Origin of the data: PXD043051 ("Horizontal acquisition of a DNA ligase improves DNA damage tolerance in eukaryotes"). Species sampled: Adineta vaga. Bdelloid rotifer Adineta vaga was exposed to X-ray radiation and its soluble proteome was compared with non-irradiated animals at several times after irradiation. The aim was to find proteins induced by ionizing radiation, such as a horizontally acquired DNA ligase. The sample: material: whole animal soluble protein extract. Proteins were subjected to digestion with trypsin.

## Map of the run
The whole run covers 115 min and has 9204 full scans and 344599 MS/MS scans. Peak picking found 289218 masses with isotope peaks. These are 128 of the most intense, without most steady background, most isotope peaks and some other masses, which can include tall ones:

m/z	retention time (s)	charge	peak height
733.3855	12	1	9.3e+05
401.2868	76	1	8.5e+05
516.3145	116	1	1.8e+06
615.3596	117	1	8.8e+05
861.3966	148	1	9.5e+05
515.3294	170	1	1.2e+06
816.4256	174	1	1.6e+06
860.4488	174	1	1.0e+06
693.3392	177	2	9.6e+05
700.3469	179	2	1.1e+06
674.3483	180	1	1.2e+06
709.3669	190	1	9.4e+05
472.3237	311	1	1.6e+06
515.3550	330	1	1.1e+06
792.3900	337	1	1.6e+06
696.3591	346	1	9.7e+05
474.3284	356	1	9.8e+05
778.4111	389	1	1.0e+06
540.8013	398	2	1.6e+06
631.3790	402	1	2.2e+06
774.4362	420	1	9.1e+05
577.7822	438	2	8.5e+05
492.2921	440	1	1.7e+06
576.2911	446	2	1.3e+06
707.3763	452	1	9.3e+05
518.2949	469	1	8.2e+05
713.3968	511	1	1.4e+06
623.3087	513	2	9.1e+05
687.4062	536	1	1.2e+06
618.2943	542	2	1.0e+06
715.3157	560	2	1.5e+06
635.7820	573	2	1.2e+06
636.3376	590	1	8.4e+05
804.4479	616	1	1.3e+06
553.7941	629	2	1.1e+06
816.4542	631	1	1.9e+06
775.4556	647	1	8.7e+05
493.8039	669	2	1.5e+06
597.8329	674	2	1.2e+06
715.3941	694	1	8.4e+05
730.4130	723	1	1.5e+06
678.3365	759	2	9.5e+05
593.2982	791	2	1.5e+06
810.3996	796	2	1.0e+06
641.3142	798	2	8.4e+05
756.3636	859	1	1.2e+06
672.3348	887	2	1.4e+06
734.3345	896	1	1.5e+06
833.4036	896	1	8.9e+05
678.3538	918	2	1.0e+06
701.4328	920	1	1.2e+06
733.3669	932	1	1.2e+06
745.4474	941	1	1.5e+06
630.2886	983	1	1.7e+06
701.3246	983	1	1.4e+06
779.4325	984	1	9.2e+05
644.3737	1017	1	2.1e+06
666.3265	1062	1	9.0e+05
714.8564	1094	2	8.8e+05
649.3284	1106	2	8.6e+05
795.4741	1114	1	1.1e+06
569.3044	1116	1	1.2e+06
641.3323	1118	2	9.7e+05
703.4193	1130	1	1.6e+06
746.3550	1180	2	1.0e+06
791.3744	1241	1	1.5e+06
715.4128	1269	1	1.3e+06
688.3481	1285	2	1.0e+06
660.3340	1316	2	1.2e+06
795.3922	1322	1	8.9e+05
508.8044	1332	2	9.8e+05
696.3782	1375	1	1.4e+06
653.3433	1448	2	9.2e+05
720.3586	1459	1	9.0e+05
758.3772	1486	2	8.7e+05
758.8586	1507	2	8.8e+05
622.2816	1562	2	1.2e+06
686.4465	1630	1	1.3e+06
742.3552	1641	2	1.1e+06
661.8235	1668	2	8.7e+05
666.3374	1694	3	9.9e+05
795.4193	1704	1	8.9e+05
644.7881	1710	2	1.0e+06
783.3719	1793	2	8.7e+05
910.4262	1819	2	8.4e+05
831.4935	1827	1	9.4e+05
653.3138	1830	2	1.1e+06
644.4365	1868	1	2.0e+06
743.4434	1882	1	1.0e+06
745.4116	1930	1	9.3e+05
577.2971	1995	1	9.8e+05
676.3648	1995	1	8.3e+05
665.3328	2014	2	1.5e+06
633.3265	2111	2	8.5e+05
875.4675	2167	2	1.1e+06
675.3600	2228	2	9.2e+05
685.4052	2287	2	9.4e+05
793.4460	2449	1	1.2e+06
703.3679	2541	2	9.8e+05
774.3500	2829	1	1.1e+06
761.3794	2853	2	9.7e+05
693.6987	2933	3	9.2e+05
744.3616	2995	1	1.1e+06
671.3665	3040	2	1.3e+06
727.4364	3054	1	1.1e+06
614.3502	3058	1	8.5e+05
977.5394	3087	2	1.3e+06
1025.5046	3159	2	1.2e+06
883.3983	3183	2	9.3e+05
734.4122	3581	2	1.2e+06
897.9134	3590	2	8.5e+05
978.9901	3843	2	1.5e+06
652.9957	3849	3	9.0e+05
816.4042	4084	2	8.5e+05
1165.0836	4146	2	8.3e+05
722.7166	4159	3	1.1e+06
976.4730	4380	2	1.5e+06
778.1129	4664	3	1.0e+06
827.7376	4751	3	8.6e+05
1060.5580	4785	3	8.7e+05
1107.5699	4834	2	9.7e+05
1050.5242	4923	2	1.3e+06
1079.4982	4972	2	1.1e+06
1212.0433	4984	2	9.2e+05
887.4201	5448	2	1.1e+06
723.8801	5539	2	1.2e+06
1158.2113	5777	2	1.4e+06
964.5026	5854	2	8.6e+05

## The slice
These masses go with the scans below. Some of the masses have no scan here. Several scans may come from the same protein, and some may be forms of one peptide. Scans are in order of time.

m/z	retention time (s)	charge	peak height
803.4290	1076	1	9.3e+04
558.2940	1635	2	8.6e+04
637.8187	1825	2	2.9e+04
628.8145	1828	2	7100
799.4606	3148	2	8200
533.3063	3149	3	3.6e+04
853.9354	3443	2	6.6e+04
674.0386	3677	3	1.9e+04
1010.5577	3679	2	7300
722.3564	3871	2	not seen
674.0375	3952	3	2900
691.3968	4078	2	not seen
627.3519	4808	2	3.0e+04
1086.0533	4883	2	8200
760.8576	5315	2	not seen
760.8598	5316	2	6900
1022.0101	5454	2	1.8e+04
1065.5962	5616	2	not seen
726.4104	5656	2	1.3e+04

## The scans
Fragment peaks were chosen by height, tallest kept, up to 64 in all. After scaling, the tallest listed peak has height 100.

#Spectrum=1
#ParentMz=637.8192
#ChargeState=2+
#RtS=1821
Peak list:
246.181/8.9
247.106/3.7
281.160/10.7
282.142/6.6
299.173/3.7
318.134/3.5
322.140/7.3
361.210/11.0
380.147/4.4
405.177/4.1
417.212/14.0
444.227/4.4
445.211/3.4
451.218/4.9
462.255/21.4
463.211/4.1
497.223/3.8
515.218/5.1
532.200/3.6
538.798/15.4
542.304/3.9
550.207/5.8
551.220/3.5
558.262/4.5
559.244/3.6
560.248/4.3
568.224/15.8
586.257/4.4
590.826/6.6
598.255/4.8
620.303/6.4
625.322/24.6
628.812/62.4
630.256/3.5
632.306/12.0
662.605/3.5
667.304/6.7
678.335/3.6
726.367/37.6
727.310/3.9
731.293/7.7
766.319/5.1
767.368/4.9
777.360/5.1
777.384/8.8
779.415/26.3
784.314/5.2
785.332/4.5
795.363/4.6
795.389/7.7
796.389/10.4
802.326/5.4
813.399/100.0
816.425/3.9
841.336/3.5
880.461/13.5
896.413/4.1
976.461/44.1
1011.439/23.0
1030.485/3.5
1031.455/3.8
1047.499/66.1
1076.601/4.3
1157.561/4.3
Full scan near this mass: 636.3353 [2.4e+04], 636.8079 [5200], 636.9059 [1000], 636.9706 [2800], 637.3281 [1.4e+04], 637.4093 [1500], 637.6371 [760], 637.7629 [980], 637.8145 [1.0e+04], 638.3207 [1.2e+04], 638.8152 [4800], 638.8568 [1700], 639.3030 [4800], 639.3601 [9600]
Annotation: y2 +VK at 246.181, y3 +D at 361.210, y4 +T at 462.255, y5 +Y at 625.322, y6 +T at 726.367, y7 +S at 813.399, y8 +Y at 976.461, y9 +A at 1047.499, b3 +QVA at 299.173, y7-H2O at 795.389, y9-NH3 at 1030.485, b3-H2O at 281.160, b3-NH3 at 282.142, b4-H2O at 444.227, b4-NH3 at 445.211, b6-H2O at 632.306, b7-H2O at 795.363, b8-H2O at 896.413, b9-H2O at 1011.439, precursor-H2O++ at 628.812, internal-AYS at 322.140, internal-YTD at 380.147
Proposed peptides:
1. QVAYSTYTDVK (99%)

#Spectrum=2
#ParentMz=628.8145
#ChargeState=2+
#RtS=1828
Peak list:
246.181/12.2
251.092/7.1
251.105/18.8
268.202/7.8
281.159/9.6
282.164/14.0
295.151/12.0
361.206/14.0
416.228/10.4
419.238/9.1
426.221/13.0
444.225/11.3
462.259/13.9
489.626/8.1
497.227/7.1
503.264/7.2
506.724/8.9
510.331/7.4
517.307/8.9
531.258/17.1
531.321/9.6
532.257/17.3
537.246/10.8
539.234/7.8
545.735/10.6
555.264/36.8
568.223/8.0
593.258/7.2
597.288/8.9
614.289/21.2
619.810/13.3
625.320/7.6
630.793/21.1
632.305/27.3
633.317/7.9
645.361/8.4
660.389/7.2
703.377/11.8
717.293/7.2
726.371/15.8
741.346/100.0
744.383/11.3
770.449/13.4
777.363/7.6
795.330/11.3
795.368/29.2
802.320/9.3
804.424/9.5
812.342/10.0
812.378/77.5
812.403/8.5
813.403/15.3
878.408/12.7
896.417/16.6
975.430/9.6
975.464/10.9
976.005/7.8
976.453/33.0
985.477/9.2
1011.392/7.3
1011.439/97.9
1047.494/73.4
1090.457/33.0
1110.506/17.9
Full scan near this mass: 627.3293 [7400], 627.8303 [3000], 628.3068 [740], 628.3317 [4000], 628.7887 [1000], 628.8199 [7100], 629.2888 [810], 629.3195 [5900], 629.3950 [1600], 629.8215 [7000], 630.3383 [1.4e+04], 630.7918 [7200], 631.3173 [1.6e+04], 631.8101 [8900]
Annotation: none made
Proposed peptides: no peptide assigned

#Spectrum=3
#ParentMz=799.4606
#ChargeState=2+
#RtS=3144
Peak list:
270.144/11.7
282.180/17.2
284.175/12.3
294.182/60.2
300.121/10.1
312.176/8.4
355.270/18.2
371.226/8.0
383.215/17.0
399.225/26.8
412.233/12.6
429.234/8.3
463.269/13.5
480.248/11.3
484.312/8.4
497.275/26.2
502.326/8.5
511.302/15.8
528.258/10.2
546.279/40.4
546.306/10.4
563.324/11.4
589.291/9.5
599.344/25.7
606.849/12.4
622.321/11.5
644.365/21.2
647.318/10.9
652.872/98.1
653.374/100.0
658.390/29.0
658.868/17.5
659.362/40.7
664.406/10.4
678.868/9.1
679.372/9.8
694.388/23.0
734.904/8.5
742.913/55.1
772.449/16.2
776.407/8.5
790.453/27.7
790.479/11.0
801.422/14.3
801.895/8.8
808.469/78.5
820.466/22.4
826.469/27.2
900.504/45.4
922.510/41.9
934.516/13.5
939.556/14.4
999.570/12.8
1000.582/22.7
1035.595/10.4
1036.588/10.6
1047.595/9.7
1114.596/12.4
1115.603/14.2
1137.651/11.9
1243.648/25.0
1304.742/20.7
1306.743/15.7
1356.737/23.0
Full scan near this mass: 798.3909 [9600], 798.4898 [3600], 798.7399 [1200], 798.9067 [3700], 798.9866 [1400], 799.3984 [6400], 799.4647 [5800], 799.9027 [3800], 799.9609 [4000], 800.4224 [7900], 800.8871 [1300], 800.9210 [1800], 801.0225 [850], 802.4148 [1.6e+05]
Annotation: y2 +HR at 312.176, y3 +A at 383.215, y4 +Y at 546.279, y5 +I at 659.362, y6 +L at 772.449, y7 +Q at 900.504, y8 +V at 999.570, y9 +D at 1114.596, y10 +T(+27.99) at 1243.648, y10++ at 622.321, y11 +L at 1356.737, y11++ at 678.868, y12++ +K at 742.913, b3 +LKL at 355.270, b4 +T(+27.99) at 484.312, b5 +D at 599.344, b7 +VQ at 826.469, b8 +L at 939.556, b7-H2O at 808.469, b8-NH3 at 922.510, b9-NH3 at 1035.595, precursor-H2O++ at 790.453, internal-KLT(+27.99) at 371.226, y11++ M+1 at 679.372, y9 M+1 at 1115.603
Proposed peptides:
1. LKLT(+27.99)DVQLIYAHR (90%)

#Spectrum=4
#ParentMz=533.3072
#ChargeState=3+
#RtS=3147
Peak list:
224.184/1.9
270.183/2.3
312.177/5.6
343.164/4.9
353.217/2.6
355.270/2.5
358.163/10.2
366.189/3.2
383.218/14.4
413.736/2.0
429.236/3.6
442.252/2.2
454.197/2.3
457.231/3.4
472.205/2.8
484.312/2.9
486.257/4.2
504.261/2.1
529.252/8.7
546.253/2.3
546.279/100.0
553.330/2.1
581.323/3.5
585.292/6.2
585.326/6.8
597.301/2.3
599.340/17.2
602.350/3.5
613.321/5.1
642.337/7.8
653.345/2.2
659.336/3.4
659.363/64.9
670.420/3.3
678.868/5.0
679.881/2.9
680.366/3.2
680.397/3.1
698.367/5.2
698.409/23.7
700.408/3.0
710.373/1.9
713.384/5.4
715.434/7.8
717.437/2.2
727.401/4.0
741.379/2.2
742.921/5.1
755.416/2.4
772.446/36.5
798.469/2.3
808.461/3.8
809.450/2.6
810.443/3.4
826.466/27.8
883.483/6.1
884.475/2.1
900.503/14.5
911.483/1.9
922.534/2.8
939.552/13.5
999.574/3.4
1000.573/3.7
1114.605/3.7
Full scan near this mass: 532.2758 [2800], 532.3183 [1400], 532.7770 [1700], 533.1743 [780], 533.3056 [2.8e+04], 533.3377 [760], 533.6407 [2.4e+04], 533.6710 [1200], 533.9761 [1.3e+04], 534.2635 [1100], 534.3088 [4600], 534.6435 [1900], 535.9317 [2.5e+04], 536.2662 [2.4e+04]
The same neutral mass as scan 3, in a different charge state and at about the same time. Shared peaks include that scan's y4, y5, y6, y7, y8, y9, y11++ and y12++.
Annotation: y2 +HR at 312.177, y3 +A at 383.218, y4 +Y at 546.279, y5 +I at 659.363, y6 +L at 772.446, y7 +Q at 900.503, y8 +V at 999.574, y9 +D at 1114.605, y11++ +LT(+27.99) at 678.868, y12++ +K at 742.921, b3 +LKL at 355.270, b4 +T(+27.99) at 484.312, b5 +D at 599.340, b6 +V at 698.409, b7 +Q at 826.466, b7++ at 413.736, b8 +L at 939.552, y3-NH3 at 366.189, y4-NH3 at 529.252, y5-NH3 at 642.337, y6-NH3 at 755.416, y7-NH3 at 883.483, y10-H2O++ at 613.321, b5-H2O at 581.323, b6-H2O at 680.397, b7-H2O at 808.461, b8-NH3 at 922.534, a7 at 798.469, internal-LT(+27.99)D at 358.163, internal-LT(+27.99)DV at 457.231, internal-T(+27.99)DVQ at 472.205, internal-KLT(+27.99)D at 486.257, y8 M+1 at 1000.573
Proposed peptides:
1. LKLT(+27.99)DVQLIYAHR (90%)

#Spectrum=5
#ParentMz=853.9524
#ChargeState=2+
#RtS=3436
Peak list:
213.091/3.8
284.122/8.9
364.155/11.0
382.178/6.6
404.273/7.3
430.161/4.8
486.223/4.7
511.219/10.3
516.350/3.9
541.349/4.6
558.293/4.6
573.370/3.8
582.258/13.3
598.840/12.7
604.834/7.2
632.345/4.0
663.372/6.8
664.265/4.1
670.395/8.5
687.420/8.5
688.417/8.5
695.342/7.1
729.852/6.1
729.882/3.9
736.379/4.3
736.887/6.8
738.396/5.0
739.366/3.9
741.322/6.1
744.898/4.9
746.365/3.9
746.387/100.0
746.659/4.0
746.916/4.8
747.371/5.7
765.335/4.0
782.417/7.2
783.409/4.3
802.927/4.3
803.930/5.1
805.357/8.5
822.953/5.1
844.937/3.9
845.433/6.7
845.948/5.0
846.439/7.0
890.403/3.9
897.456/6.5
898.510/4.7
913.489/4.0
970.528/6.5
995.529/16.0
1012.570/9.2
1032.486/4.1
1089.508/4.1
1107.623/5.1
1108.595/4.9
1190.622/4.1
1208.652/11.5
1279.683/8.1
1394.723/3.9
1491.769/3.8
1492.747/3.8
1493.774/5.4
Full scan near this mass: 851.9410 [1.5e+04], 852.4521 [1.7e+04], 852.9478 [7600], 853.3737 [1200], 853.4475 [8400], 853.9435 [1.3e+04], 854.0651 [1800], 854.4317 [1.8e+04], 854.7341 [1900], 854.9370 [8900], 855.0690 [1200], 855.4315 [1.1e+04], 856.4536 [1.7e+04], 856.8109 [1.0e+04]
Annotation: y5 at 670.395, y7 +NE at 913.489, y8 +V at 1012.570, y10++ +AI at 598.840, y11++ +E at 663.372, y12++ +Y at 744.898, b3 +FAY at 382.178, b4 +E at 511.219, b5 +A at 582.258, b6 +I at 695.342, y6-NH3 at 782.417, y8-NH3 at 995.529, y9-H2O at 1107.623, y12-NH3++ at 736.379, precursor-H2O++ at 844.937, precursor-NH3++ at 845.433, internal-AYE at 364.155, internal-NEEI at 486.223, y12-NH3++ M+1 at 736.887
Proposed peptides:
1. FAYEAIVNEEIRPR (99%)

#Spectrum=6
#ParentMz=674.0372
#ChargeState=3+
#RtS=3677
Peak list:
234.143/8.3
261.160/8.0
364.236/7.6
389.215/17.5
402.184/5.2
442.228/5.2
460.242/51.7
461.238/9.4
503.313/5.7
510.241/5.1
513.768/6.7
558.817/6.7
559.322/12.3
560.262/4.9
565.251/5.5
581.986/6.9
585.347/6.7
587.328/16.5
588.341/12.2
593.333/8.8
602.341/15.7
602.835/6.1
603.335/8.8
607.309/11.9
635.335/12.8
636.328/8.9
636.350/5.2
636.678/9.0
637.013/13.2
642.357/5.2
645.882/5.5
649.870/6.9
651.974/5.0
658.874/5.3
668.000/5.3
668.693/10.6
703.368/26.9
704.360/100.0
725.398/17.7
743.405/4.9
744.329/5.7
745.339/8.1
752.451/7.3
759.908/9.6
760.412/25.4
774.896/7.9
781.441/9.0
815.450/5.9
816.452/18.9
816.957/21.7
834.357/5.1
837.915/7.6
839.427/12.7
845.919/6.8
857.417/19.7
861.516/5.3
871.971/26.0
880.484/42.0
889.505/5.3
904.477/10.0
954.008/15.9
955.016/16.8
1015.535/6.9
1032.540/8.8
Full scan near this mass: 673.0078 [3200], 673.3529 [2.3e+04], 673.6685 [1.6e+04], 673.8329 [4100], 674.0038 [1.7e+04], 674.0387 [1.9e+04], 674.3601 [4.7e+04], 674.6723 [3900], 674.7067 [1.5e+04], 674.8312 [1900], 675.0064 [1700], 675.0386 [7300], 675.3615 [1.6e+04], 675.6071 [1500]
Annotation: y2 +SK at 234.143, y4 +PE at 460.242, y5 +F at 607.309, y6 +P at 704.360, y8 +SI at 904.477, y9 +Q at 1032.540, y15++ at 880.484, y16++ +F at 954.008, b2 +LF at 261.160, b9++ at 558.817, b10++ +S at 602.341, b11++ +I at 658.874, y4-H2O at 442.228, y15-NH3++ at 871.971, b10-H2O++ at 593.333, b11-H2O++ at 649.870, internal-HII at 364.236
Proposed peptides:
1. LFHIINHIQSIPFPESK (99%)

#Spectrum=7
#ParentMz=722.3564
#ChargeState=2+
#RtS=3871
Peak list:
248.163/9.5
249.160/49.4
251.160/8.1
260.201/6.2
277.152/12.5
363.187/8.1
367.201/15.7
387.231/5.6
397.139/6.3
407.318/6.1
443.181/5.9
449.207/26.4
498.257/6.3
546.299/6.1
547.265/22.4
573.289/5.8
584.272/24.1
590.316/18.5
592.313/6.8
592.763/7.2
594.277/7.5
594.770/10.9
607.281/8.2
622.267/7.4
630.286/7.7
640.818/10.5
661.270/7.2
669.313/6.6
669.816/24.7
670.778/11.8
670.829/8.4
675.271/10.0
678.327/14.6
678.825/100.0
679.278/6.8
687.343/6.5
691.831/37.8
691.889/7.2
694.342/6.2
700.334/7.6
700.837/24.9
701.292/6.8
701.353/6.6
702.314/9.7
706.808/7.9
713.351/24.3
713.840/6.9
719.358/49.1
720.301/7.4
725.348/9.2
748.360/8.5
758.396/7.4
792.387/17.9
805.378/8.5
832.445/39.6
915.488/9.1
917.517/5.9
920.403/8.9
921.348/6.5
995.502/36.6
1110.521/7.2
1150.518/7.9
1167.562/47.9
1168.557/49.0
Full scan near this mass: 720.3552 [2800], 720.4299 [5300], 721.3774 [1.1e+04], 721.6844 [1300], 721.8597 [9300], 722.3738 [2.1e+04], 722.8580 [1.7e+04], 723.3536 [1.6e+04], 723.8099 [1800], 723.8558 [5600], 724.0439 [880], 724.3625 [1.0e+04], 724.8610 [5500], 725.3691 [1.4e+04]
Annotation: y2 +TK at 248.163, y3 +D at 363.187, y5 +NL at 590.316, y6 +E at 719.358, y7 +I at 832.445, y8 +Y at 995.502, y8++ at 498.257, y9 +D at 1110.521, y10 +G at 1167.562, y10++ at 584.272, y11++ +L at 640.818, b2 +YL at 277.152, b4 +GD at 449.207, b6 +YI at 725.348, y5-NH3 at 573.289, y6-H2O at 701.353, y9-NH3++ at 547.265, y10-NH3 at 1150.518, a2 at 249.160, precursor-H2O++ at 713.351, precursor-NH3++ at 713.840, y10 M+1 at 1168.557
Proposed peptides:
1. YLGDYIENLDTK (99%)

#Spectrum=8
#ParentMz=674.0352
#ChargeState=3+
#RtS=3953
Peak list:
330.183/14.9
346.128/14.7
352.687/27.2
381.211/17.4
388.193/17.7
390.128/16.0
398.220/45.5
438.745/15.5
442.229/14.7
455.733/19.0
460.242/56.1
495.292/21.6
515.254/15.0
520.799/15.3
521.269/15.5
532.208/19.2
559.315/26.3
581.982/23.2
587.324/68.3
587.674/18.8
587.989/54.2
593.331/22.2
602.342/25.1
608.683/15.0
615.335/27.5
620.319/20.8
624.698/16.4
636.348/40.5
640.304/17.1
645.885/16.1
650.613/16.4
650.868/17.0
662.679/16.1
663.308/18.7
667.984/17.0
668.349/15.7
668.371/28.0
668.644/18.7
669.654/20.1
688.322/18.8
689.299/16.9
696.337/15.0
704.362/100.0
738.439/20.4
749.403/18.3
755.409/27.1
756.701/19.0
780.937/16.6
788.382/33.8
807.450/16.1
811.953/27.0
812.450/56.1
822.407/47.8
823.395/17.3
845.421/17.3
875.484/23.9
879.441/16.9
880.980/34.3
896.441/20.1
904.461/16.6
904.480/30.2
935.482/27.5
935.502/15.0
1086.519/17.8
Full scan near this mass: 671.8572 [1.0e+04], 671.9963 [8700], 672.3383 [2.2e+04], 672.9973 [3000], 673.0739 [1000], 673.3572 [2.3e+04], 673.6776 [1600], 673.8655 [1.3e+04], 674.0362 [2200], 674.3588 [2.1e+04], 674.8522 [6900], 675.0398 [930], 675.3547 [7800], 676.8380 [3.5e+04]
Same precursor as scan 6, but 5 min later. The peaks in common include scan 6's b10++, y4, y6 and y8.
Annotation: y4 at 460.242, y6 +PF at 704.362, y6++ at 352.687, y8 +SI at 904.480, y13++ at 755.409, y14++ +I at 811.953, y15+++ +H at 587.324, y16+++ +F at 636.348, b3 +LFH at 398.220, b6 +IIN at 738.439, b7 +H at 875.484, b10++ +IQS at 602.342, b13++ +IPF at 780.937, y4-H2O at 442.229, b10-H2O++ at 593.331, precursor-NH3+++ at 668.371
Proposed peptides:
1. LFHIINHIQSIPFPESK (99%)

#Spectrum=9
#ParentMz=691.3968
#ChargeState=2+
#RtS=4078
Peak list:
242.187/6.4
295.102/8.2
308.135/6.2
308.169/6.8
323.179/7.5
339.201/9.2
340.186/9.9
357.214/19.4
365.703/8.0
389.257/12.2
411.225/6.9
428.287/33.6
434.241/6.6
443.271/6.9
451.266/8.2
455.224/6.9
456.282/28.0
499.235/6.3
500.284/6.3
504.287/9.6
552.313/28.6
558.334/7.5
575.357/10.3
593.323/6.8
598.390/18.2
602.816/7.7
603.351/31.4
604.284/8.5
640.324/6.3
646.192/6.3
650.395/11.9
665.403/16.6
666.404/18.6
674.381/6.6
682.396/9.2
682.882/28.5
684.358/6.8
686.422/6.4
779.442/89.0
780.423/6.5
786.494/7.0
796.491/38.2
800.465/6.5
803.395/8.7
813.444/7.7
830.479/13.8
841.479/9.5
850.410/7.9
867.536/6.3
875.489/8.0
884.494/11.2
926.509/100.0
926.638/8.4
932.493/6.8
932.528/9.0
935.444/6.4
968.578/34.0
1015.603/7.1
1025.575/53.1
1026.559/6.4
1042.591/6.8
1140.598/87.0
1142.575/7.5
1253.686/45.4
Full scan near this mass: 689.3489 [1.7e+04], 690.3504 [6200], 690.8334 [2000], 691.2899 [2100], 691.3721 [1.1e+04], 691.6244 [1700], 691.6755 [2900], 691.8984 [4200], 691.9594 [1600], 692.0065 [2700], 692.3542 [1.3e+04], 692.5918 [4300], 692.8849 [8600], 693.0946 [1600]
Annotation: y3 +YIR at 451.266, y4 +T at 552.313, y5 +L at 665.403, y6 +N at 779.442, y7 +F at 926.509, y8 +V at 1025.575, y9 +D at 1140.598, y10 +L at 1253.686, b2 +KL at 242.187, b3 +D at 357.214, b4 +V at 456.282, b5 +F at 603.351, b7 +NL at 830.479, y3-NH3 at 434.241, y8-H2O++ at 504.287, b3-H2O at 339.201, b3-NH3 at 340.186, b7-NH3 at 813.444, a4 at 428.287, a5 at 575.357, precursor-H2O++ at 682.396, precursor-NH3++ at 682.882
Proposed peptides:
1. KLDVFNLTYIR (99%)

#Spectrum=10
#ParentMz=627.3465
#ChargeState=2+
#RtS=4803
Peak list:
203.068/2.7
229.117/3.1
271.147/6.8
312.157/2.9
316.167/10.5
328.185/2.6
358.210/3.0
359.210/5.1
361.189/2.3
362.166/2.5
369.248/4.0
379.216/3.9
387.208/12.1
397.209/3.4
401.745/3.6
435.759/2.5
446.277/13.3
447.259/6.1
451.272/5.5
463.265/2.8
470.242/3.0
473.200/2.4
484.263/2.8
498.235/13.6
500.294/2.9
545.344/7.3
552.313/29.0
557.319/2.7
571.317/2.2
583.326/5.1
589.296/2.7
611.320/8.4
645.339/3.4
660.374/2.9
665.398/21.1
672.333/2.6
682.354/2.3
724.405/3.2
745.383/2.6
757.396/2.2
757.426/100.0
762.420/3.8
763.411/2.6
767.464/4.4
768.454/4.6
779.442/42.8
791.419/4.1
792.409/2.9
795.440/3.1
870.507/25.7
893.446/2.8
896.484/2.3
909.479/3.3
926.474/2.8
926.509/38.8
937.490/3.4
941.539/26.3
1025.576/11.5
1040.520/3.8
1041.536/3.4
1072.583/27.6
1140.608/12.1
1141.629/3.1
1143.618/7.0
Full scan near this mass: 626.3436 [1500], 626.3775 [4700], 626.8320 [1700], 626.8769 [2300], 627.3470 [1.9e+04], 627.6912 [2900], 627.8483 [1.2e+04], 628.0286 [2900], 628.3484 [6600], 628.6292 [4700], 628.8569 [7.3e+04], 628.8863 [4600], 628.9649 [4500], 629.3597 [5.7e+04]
Compared with scan 9, the neutral mass is about 128.10 Da lighter. Shared peaks include that scan's y3, y4, y5, y6, y7, y8 and y9. Shifted by that mass: scan 9's b3 to 229.117 (b2 here), b4 to 328.185 (b3 here).
Annotation: y3 +YIR at 451.272, y4 +T at 552.313, y5 +L at 665.398, y6 +N at 779.442, y7 +F at 926.509, y8 +V at 1025.576, y9 +D at 1140.608, b2 +LD at 229.117, b3 +V at 328.185, b5 +FN at 589.296, y6-NH3 at 762.420, y7-NH3 at 909.479, internal-VFN at 361.189
Proposed peptides:
1. LDVFNLTYIR (99%)

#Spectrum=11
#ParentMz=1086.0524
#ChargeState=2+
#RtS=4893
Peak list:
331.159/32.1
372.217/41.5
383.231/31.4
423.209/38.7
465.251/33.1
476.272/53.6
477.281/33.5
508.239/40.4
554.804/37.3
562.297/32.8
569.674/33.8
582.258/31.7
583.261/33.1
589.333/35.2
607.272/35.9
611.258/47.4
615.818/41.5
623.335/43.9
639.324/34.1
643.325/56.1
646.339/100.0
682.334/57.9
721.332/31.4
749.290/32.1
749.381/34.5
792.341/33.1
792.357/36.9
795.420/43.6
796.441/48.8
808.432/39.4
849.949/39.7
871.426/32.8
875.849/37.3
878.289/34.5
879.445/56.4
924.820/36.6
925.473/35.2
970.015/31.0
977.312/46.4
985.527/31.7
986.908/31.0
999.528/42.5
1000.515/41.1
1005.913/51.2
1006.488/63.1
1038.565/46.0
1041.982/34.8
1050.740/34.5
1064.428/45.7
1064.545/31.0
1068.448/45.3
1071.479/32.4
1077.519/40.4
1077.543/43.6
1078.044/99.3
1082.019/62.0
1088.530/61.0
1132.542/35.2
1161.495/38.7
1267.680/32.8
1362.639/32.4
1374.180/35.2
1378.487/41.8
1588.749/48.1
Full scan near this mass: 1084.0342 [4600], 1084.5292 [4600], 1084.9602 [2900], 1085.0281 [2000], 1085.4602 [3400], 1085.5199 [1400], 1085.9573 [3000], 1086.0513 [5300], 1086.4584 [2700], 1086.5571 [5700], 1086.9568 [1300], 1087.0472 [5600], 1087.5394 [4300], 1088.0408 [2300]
Annotation: y4 at 476.272, y5 +F at 623.335, y7 +AT at 795.420, b3 +KSD at 331.159, b5 +FE at 607.272, b7 +GQ at 792.357, b9 +LT at 1006.488, precursor-NH3++ at 1077.543, precursor-NH3++ M+1 at 1078.044
Proposed peptides:
1. KSDFEGQLTQLEATFTLDK (70%)
2. anything else (30%)

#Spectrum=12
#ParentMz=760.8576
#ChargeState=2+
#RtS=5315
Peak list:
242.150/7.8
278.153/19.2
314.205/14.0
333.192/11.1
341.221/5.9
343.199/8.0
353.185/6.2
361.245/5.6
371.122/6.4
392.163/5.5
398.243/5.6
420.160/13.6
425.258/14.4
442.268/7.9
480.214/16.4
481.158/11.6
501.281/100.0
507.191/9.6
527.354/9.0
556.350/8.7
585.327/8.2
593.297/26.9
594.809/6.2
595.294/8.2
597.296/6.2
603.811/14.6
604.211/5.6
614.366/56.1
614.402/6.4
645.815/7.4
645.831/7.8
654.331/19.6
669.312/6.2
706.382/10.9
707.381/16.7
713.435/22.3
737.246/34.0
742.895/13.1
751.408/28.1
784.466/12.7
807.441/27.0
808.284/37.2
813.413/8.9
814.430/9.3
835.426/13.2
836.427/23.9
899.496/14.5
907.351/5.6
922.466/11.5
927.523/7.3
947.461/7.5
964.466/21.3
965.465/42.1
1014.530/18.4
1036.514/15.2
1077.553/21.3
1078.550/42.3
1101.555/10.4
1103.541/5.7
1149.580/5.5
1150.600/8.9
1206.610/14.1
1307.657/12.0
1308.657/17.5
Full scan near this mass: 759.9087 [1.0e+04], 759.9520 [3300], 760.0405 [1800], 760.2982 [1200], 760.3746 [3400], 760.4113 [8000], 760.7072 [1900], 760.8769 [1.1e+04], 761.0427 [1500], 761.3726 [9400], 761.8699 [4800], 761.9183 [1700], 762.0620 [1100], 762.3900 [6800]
Annotation: y2 +WK at 333.192, y4 +PA at 501.281, y5 +L at 614.366, y6 +V at 713.435, y7 +A at 784.466, y8 +D at 899.496, y9 +D at 1014.530, y10 +S at 1101.555, b3 +C(+39.99)IY at 420.160, b4 +S at 507.191, b6 +DD at 737.246, b7 +A at 808.284, b8 +V at 907.351, b5-H2O at 604.211, a3 at 392.163, internal-YSDD at 481.158
Proposed peptides:
1. C(+39.99)IYSDDAVLPAWK (70%)
2. anything else (30%)

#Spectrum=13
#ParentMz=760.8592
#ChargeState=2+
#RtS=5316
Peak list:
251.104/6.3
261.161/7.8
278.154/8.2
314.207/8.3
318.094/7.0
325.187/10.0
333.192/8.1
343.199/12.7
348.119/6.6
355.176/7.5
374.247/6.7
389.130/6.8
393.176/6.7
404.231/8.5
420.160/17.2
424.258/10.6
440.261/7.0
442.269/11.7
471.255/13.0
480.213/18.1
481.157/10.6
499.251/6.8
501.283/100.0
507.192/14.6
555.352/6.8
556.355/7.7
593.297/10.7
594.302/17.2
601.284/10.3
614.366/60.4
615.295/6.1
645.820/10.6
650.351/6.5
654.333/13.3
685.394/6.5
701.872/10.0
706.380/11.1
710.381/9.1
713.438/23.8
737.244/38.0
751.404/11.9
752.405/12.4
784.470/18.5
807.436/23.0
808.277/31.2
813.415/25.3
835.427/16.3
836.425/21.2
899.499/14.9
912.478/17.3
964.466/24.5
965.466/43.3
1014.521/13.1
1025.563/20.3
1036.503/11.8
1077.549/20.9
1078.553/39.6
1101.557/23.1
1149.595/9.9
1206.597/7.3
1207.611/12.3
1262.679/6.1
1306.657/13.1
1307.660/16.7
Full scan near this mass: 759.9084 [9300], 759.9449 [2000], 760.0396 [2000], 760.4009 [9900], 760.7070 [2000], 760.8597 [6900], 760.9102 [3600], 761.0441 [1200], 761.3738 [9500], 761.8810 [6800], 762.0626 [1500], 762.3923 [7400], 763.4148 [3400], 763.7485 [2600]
Annotation: y2 +WK at 333.192, y3 +A at 404.231, y4 +P at 501.283, y5 +L at 614.366, y6 +V at 713.438, y7 +A at 784.470, y8 +D at 899.499, y9 +D at 1014.521, y10 +S at 1101.557, b3 +C(+39.99)IY at 420.160, b4 +S at 507.192, b6 +DD at 737.244, b7 +A at 808.277, y9-NH3++ at 499.251, internal-SDD at 318.094, internal-PAW at 355.176, internal-SDDA at 389.130, internal-YSDD at 481.157
Proposed peptides:
1. C(+39.99)IYSDDAVLPAWK (70%)
2. anything else (30%)

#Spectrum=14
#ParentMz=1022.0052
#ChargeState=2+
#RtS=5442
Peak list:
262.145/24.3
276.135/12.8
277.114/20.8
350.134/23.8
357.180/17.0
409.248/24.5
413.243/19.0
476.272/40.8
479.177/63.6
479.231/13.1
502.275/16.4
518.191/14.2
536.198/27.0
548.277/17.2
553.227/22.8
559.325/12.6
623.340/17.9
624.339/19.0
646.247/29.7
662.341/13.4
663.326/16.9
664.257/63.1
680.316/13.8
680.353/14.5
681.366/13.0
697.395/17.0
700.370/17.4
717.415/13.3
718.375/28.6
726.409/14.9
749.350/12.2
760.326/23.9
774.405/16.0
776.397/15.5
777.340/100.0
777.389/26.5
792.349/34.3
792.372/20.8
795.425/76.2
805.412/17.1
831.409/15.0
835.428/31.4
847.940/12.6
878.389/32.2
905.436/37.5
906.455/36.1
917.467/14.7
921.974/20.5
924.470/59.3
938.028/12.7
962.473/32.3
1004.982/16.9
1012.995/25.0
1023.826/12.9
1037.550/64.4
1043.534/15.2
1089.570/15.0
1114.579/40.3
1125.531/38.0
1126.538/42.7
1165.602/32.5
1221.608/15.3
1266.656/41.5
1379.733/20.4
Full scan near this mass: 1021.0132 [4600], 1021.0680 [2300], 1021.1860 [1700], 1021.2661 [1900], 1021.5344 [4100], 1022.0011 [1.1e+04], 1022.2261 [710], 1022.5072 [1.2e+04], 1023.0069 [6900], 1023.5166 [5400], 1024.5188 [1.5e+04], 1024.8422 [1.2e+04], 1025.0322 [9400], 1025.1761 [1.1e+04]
Annotation: y4 at 476.272, y5 +F at 623.340, y7 +AT at 795.425, y8 +E at 924.470, y9 +L at 1037.550, y10 +Q at 1165.602, y11 +T at 1266.656, y12 +L at 1379.733, b3 +SDF at 350.134, b4 +E at 479.177, b5 +G at 536.198, b6 +Q at 664.257, b7 +L at 777.340, b8 +T at 878.389, y8-H2O at 906.455, y12-H2O++ at 681.366, y14-NH3++ at 774.405, b5-H2O at 518.191, b6-H2O at 646.247, a7 at 749.350, precursor-H2O++ at 1012.995
Proposed peptides:
1. SDFEGQLTQLEATFTLDK (99%)

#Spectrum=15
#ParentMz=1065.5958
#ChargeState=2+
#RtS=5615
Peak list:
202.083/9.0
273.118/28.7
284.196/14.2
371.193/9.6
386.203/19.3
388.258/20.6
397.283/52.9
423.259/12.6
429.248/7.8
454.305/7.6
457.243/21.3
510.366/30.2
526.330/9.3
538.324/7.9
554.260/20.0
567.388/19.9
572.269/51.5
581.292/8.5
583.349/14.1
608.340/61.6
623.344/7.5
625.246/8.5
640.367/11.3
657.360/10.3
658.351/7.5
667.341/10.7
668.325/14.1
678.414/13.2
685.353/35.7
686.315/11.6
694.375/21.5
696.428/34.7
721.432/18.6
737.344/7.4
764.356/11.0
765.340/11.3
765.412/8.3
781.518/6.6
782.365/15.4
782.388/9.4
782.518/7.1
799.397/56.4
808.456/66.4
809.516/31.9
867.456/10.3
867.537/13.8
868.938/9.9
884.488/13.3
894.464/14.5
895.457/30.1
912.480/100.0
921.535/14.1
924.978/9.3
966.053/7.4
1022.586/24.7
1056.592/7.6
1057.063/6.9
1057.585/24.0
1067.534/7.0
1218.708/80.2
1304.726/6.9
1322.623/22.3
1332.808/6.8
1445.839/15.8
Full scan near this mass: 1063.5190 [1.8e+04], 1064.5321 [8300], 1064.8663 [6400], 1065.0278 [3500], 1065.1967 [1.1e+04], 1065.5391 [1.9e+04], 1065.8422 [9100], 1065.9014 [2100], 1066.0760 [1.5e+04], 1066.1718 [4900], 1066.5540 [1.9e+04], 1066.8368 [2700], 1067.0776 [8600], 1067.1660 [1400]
Annotation: y3 +LQK at 388.258, y5 +GY at 608.340, y6 +I at 721.432, y7 +S at 808.456, y8 +I at 921.535, y9 +T at 1022.586, y11 +PV at 1218.708, y13 +NL at 1445.839, b2 +SN at 202.083, b3 +A at 273.118, b4 +L at 386.203, b5 +A at 457.243, b6 +D at 572.269, b7 +L at 685.353, b8 +N at 799.397, b9 +L at 912.480, b6-H2O at 554.260, b7-H2O at 667.341, b7-NH3 at 668.325, b8-NH3 at 782.365, b9-H2O at 894.464, b9-NH3 at 895.457, b13-H2O at 1304.726, a5 at 429.248, a7 at 657.360, a9 at 884.488, precursor-H2O++ at 1056.592, internal-ALAD at 371.193
Proposed peptides:
1. SNALADLNLPVTISIGYLQK (99%)
Probable co-eluting peptide: GIILIGEIGGNAEEAAAEYLK (2+), giving b3 at 284.196, b4 at 397.283, y3 at 423.259, b5 at 510.366, b6 at 567.388, y5 at 623.344, y6 at 694.375, b7 at 696.428, y7 at 765.412, b8 at 809.516, y13 at 1322.623

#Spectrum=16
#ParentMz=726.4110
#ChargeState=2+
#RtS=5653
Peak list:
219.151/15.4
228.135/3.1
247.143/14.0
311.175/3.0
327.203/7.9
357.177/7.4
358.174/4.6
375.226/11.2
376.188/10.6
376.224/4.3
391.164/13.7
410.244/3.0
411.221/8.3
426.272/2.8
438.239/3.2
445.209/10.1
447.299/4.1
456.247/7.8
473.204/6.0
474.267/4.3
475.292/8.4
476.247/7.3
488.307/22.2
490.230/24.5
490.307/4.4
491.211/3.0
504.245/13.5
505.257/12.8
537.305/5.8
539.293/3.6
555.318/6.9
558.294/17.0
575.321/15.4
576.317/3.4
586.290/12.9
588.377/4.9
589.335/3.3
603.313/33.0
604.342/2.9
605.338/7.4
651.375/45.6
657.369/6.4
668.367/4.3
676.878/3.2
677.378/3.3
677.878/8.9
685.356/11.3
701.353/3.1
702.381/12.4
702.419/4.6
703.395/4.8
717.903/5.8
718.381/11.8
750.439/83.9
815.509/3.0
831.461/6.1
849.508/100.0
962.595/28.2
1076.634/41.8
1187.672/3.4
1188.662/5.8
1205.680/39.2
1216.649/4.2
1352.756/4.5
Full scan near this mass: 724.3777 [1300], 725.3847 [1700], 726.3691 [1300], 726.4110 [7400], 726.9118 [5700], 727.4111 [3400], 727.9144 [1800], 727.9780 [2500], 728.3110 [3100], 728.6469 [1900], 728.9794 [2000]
Annotation: y3 +LDK at 375.226, y4 +L at 488.307, y5 +Y at 651.375, y6 +V at 750.439, y7 +V at 849.508, y8 +L at 962.595, y9 +N at 1076.634, y10 +E at 1205.680, y11 +F at 1352.756, y11++ at 676.878, b2 +VF at 247.143, b3 +E at 376.188, b4 +N at 490.230, b5 +L at 603.313, b6 +V at 702.381, y10-H2O at 1187.672, y10-NH3 at 1188.662, y11-NH3++ at 668.367, b3-H2O at 358.174, b4-NH3 at 473.204, b5-NH3 at 586.290, b6-NH3 at 685.356, a2 at 219.151, a5 at 575.321, precursor-NH3++ at 717.903, internal-NL at 228.135, internal-NLV at 327.203, internal-ENL at 357.177, internal-VYL at 376.224, internal-FEN at 391.164, internal-NLVV at 426.272, internal-ENLV at 456.247, internal-LVVY at 475.292, internal-FENL at 504.245, y11++ M+1 at 677.378
Proposed peptides:
1. VFENLVVYLLDK (99%)

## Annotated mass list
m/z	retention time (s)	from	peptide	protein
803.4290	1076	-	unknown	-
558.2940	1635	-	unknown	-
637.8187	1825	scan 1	QVAYSTYTDVK	Vacuolar protein sorting-associated protein 13 (A0A814TJJ6)
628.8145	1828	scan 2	unknown	-
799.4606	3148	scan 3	LKLT(+27.99)DVQLIYAHR	a variant or close relative of Vacuolar protein sorting-associated protein 13 (A0A814TJJ6)
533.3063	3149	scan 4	LKLT(+27.99)DVQLIYAHR	a variant or close relative of Vacuolar protein sorting-associated protein 13 (A0A814TJJ6)
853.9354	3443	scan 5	FAYEAIVNEEIRPR	Vacuolar protein sorting-associated protein 13 (A0A814TJJ6)
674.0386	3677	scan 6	LFHIINHIQSIPFPESK	Vacuolar protein sorting-associated protein 13 (A0A814TJJ6)
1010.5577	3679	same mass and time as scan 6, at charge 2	LFHIINHIQSIPFPESK	Vacuolar protein sorting-associated protein 13 (A0A814TJJ6)
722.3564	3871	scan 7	YLGDYIENLDTK	Vacuolar protein sorting-associated protein 13 (A0A814TJJ6)
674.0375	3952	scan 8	LFHIINHIQSIPFPESK	Vacuolar protein sorting-associated protein 13 (A0A814TJJ6)
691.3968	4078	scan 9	KLDVFNLTYIR	Vacuolar protein sorting-associated protein 13 (A0A814TJJ6)
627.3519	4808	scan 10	LDVFNLTYIR	Vacuolar protein sorting-associated protein 13 (A0A814TJJ6)
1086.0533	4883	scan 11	KSDFEGQLTQLEATFTLDK (uncertain)	Vacuolar protein sorting-associated protein 13 (A0A814TJJ6), if the peptide is right
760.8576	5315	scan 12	C(+39.99)IYSDDAVLPAWK (uncertain)	a variant or close relative of Vacuolar protein sorting-associated protein 13 (A0A814TJJ6), if the peptide is right
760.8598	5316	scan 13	C(+39.99)IYSDDAVLPAWK (uncertain)	a variant or close relative of Vacuolar protein sorting-associated protein 13 (A0A814TJJ6), if the peptide is right
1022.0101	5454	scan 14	SDFEGQLTQLEATFTLDK	Vacuolar protein sorting-associated protein 13 (A0A814TJJ6)
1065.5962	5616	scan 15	SNALADLNLPVTISIGYLQK	Vacuolar protein sorting-associated protein 13 (A0A814TJJ6)
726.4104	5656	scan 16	VFENLVVYLLDK	Vacuolar protein sorting-associated protein 13 (A0A814TJJ6)

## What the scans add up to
- Scans 1, 3, 4, 5, 6, 7, 8, 9, 10, 14, 15 and 16: 10 peptides of Vacuolar protein sorting-associated protein 13 (BJG266_LOCUS24614, A0A814TJJ6, Adineta steineri) or of its close relatives. Scans 11, 12 and 13 may belong here too.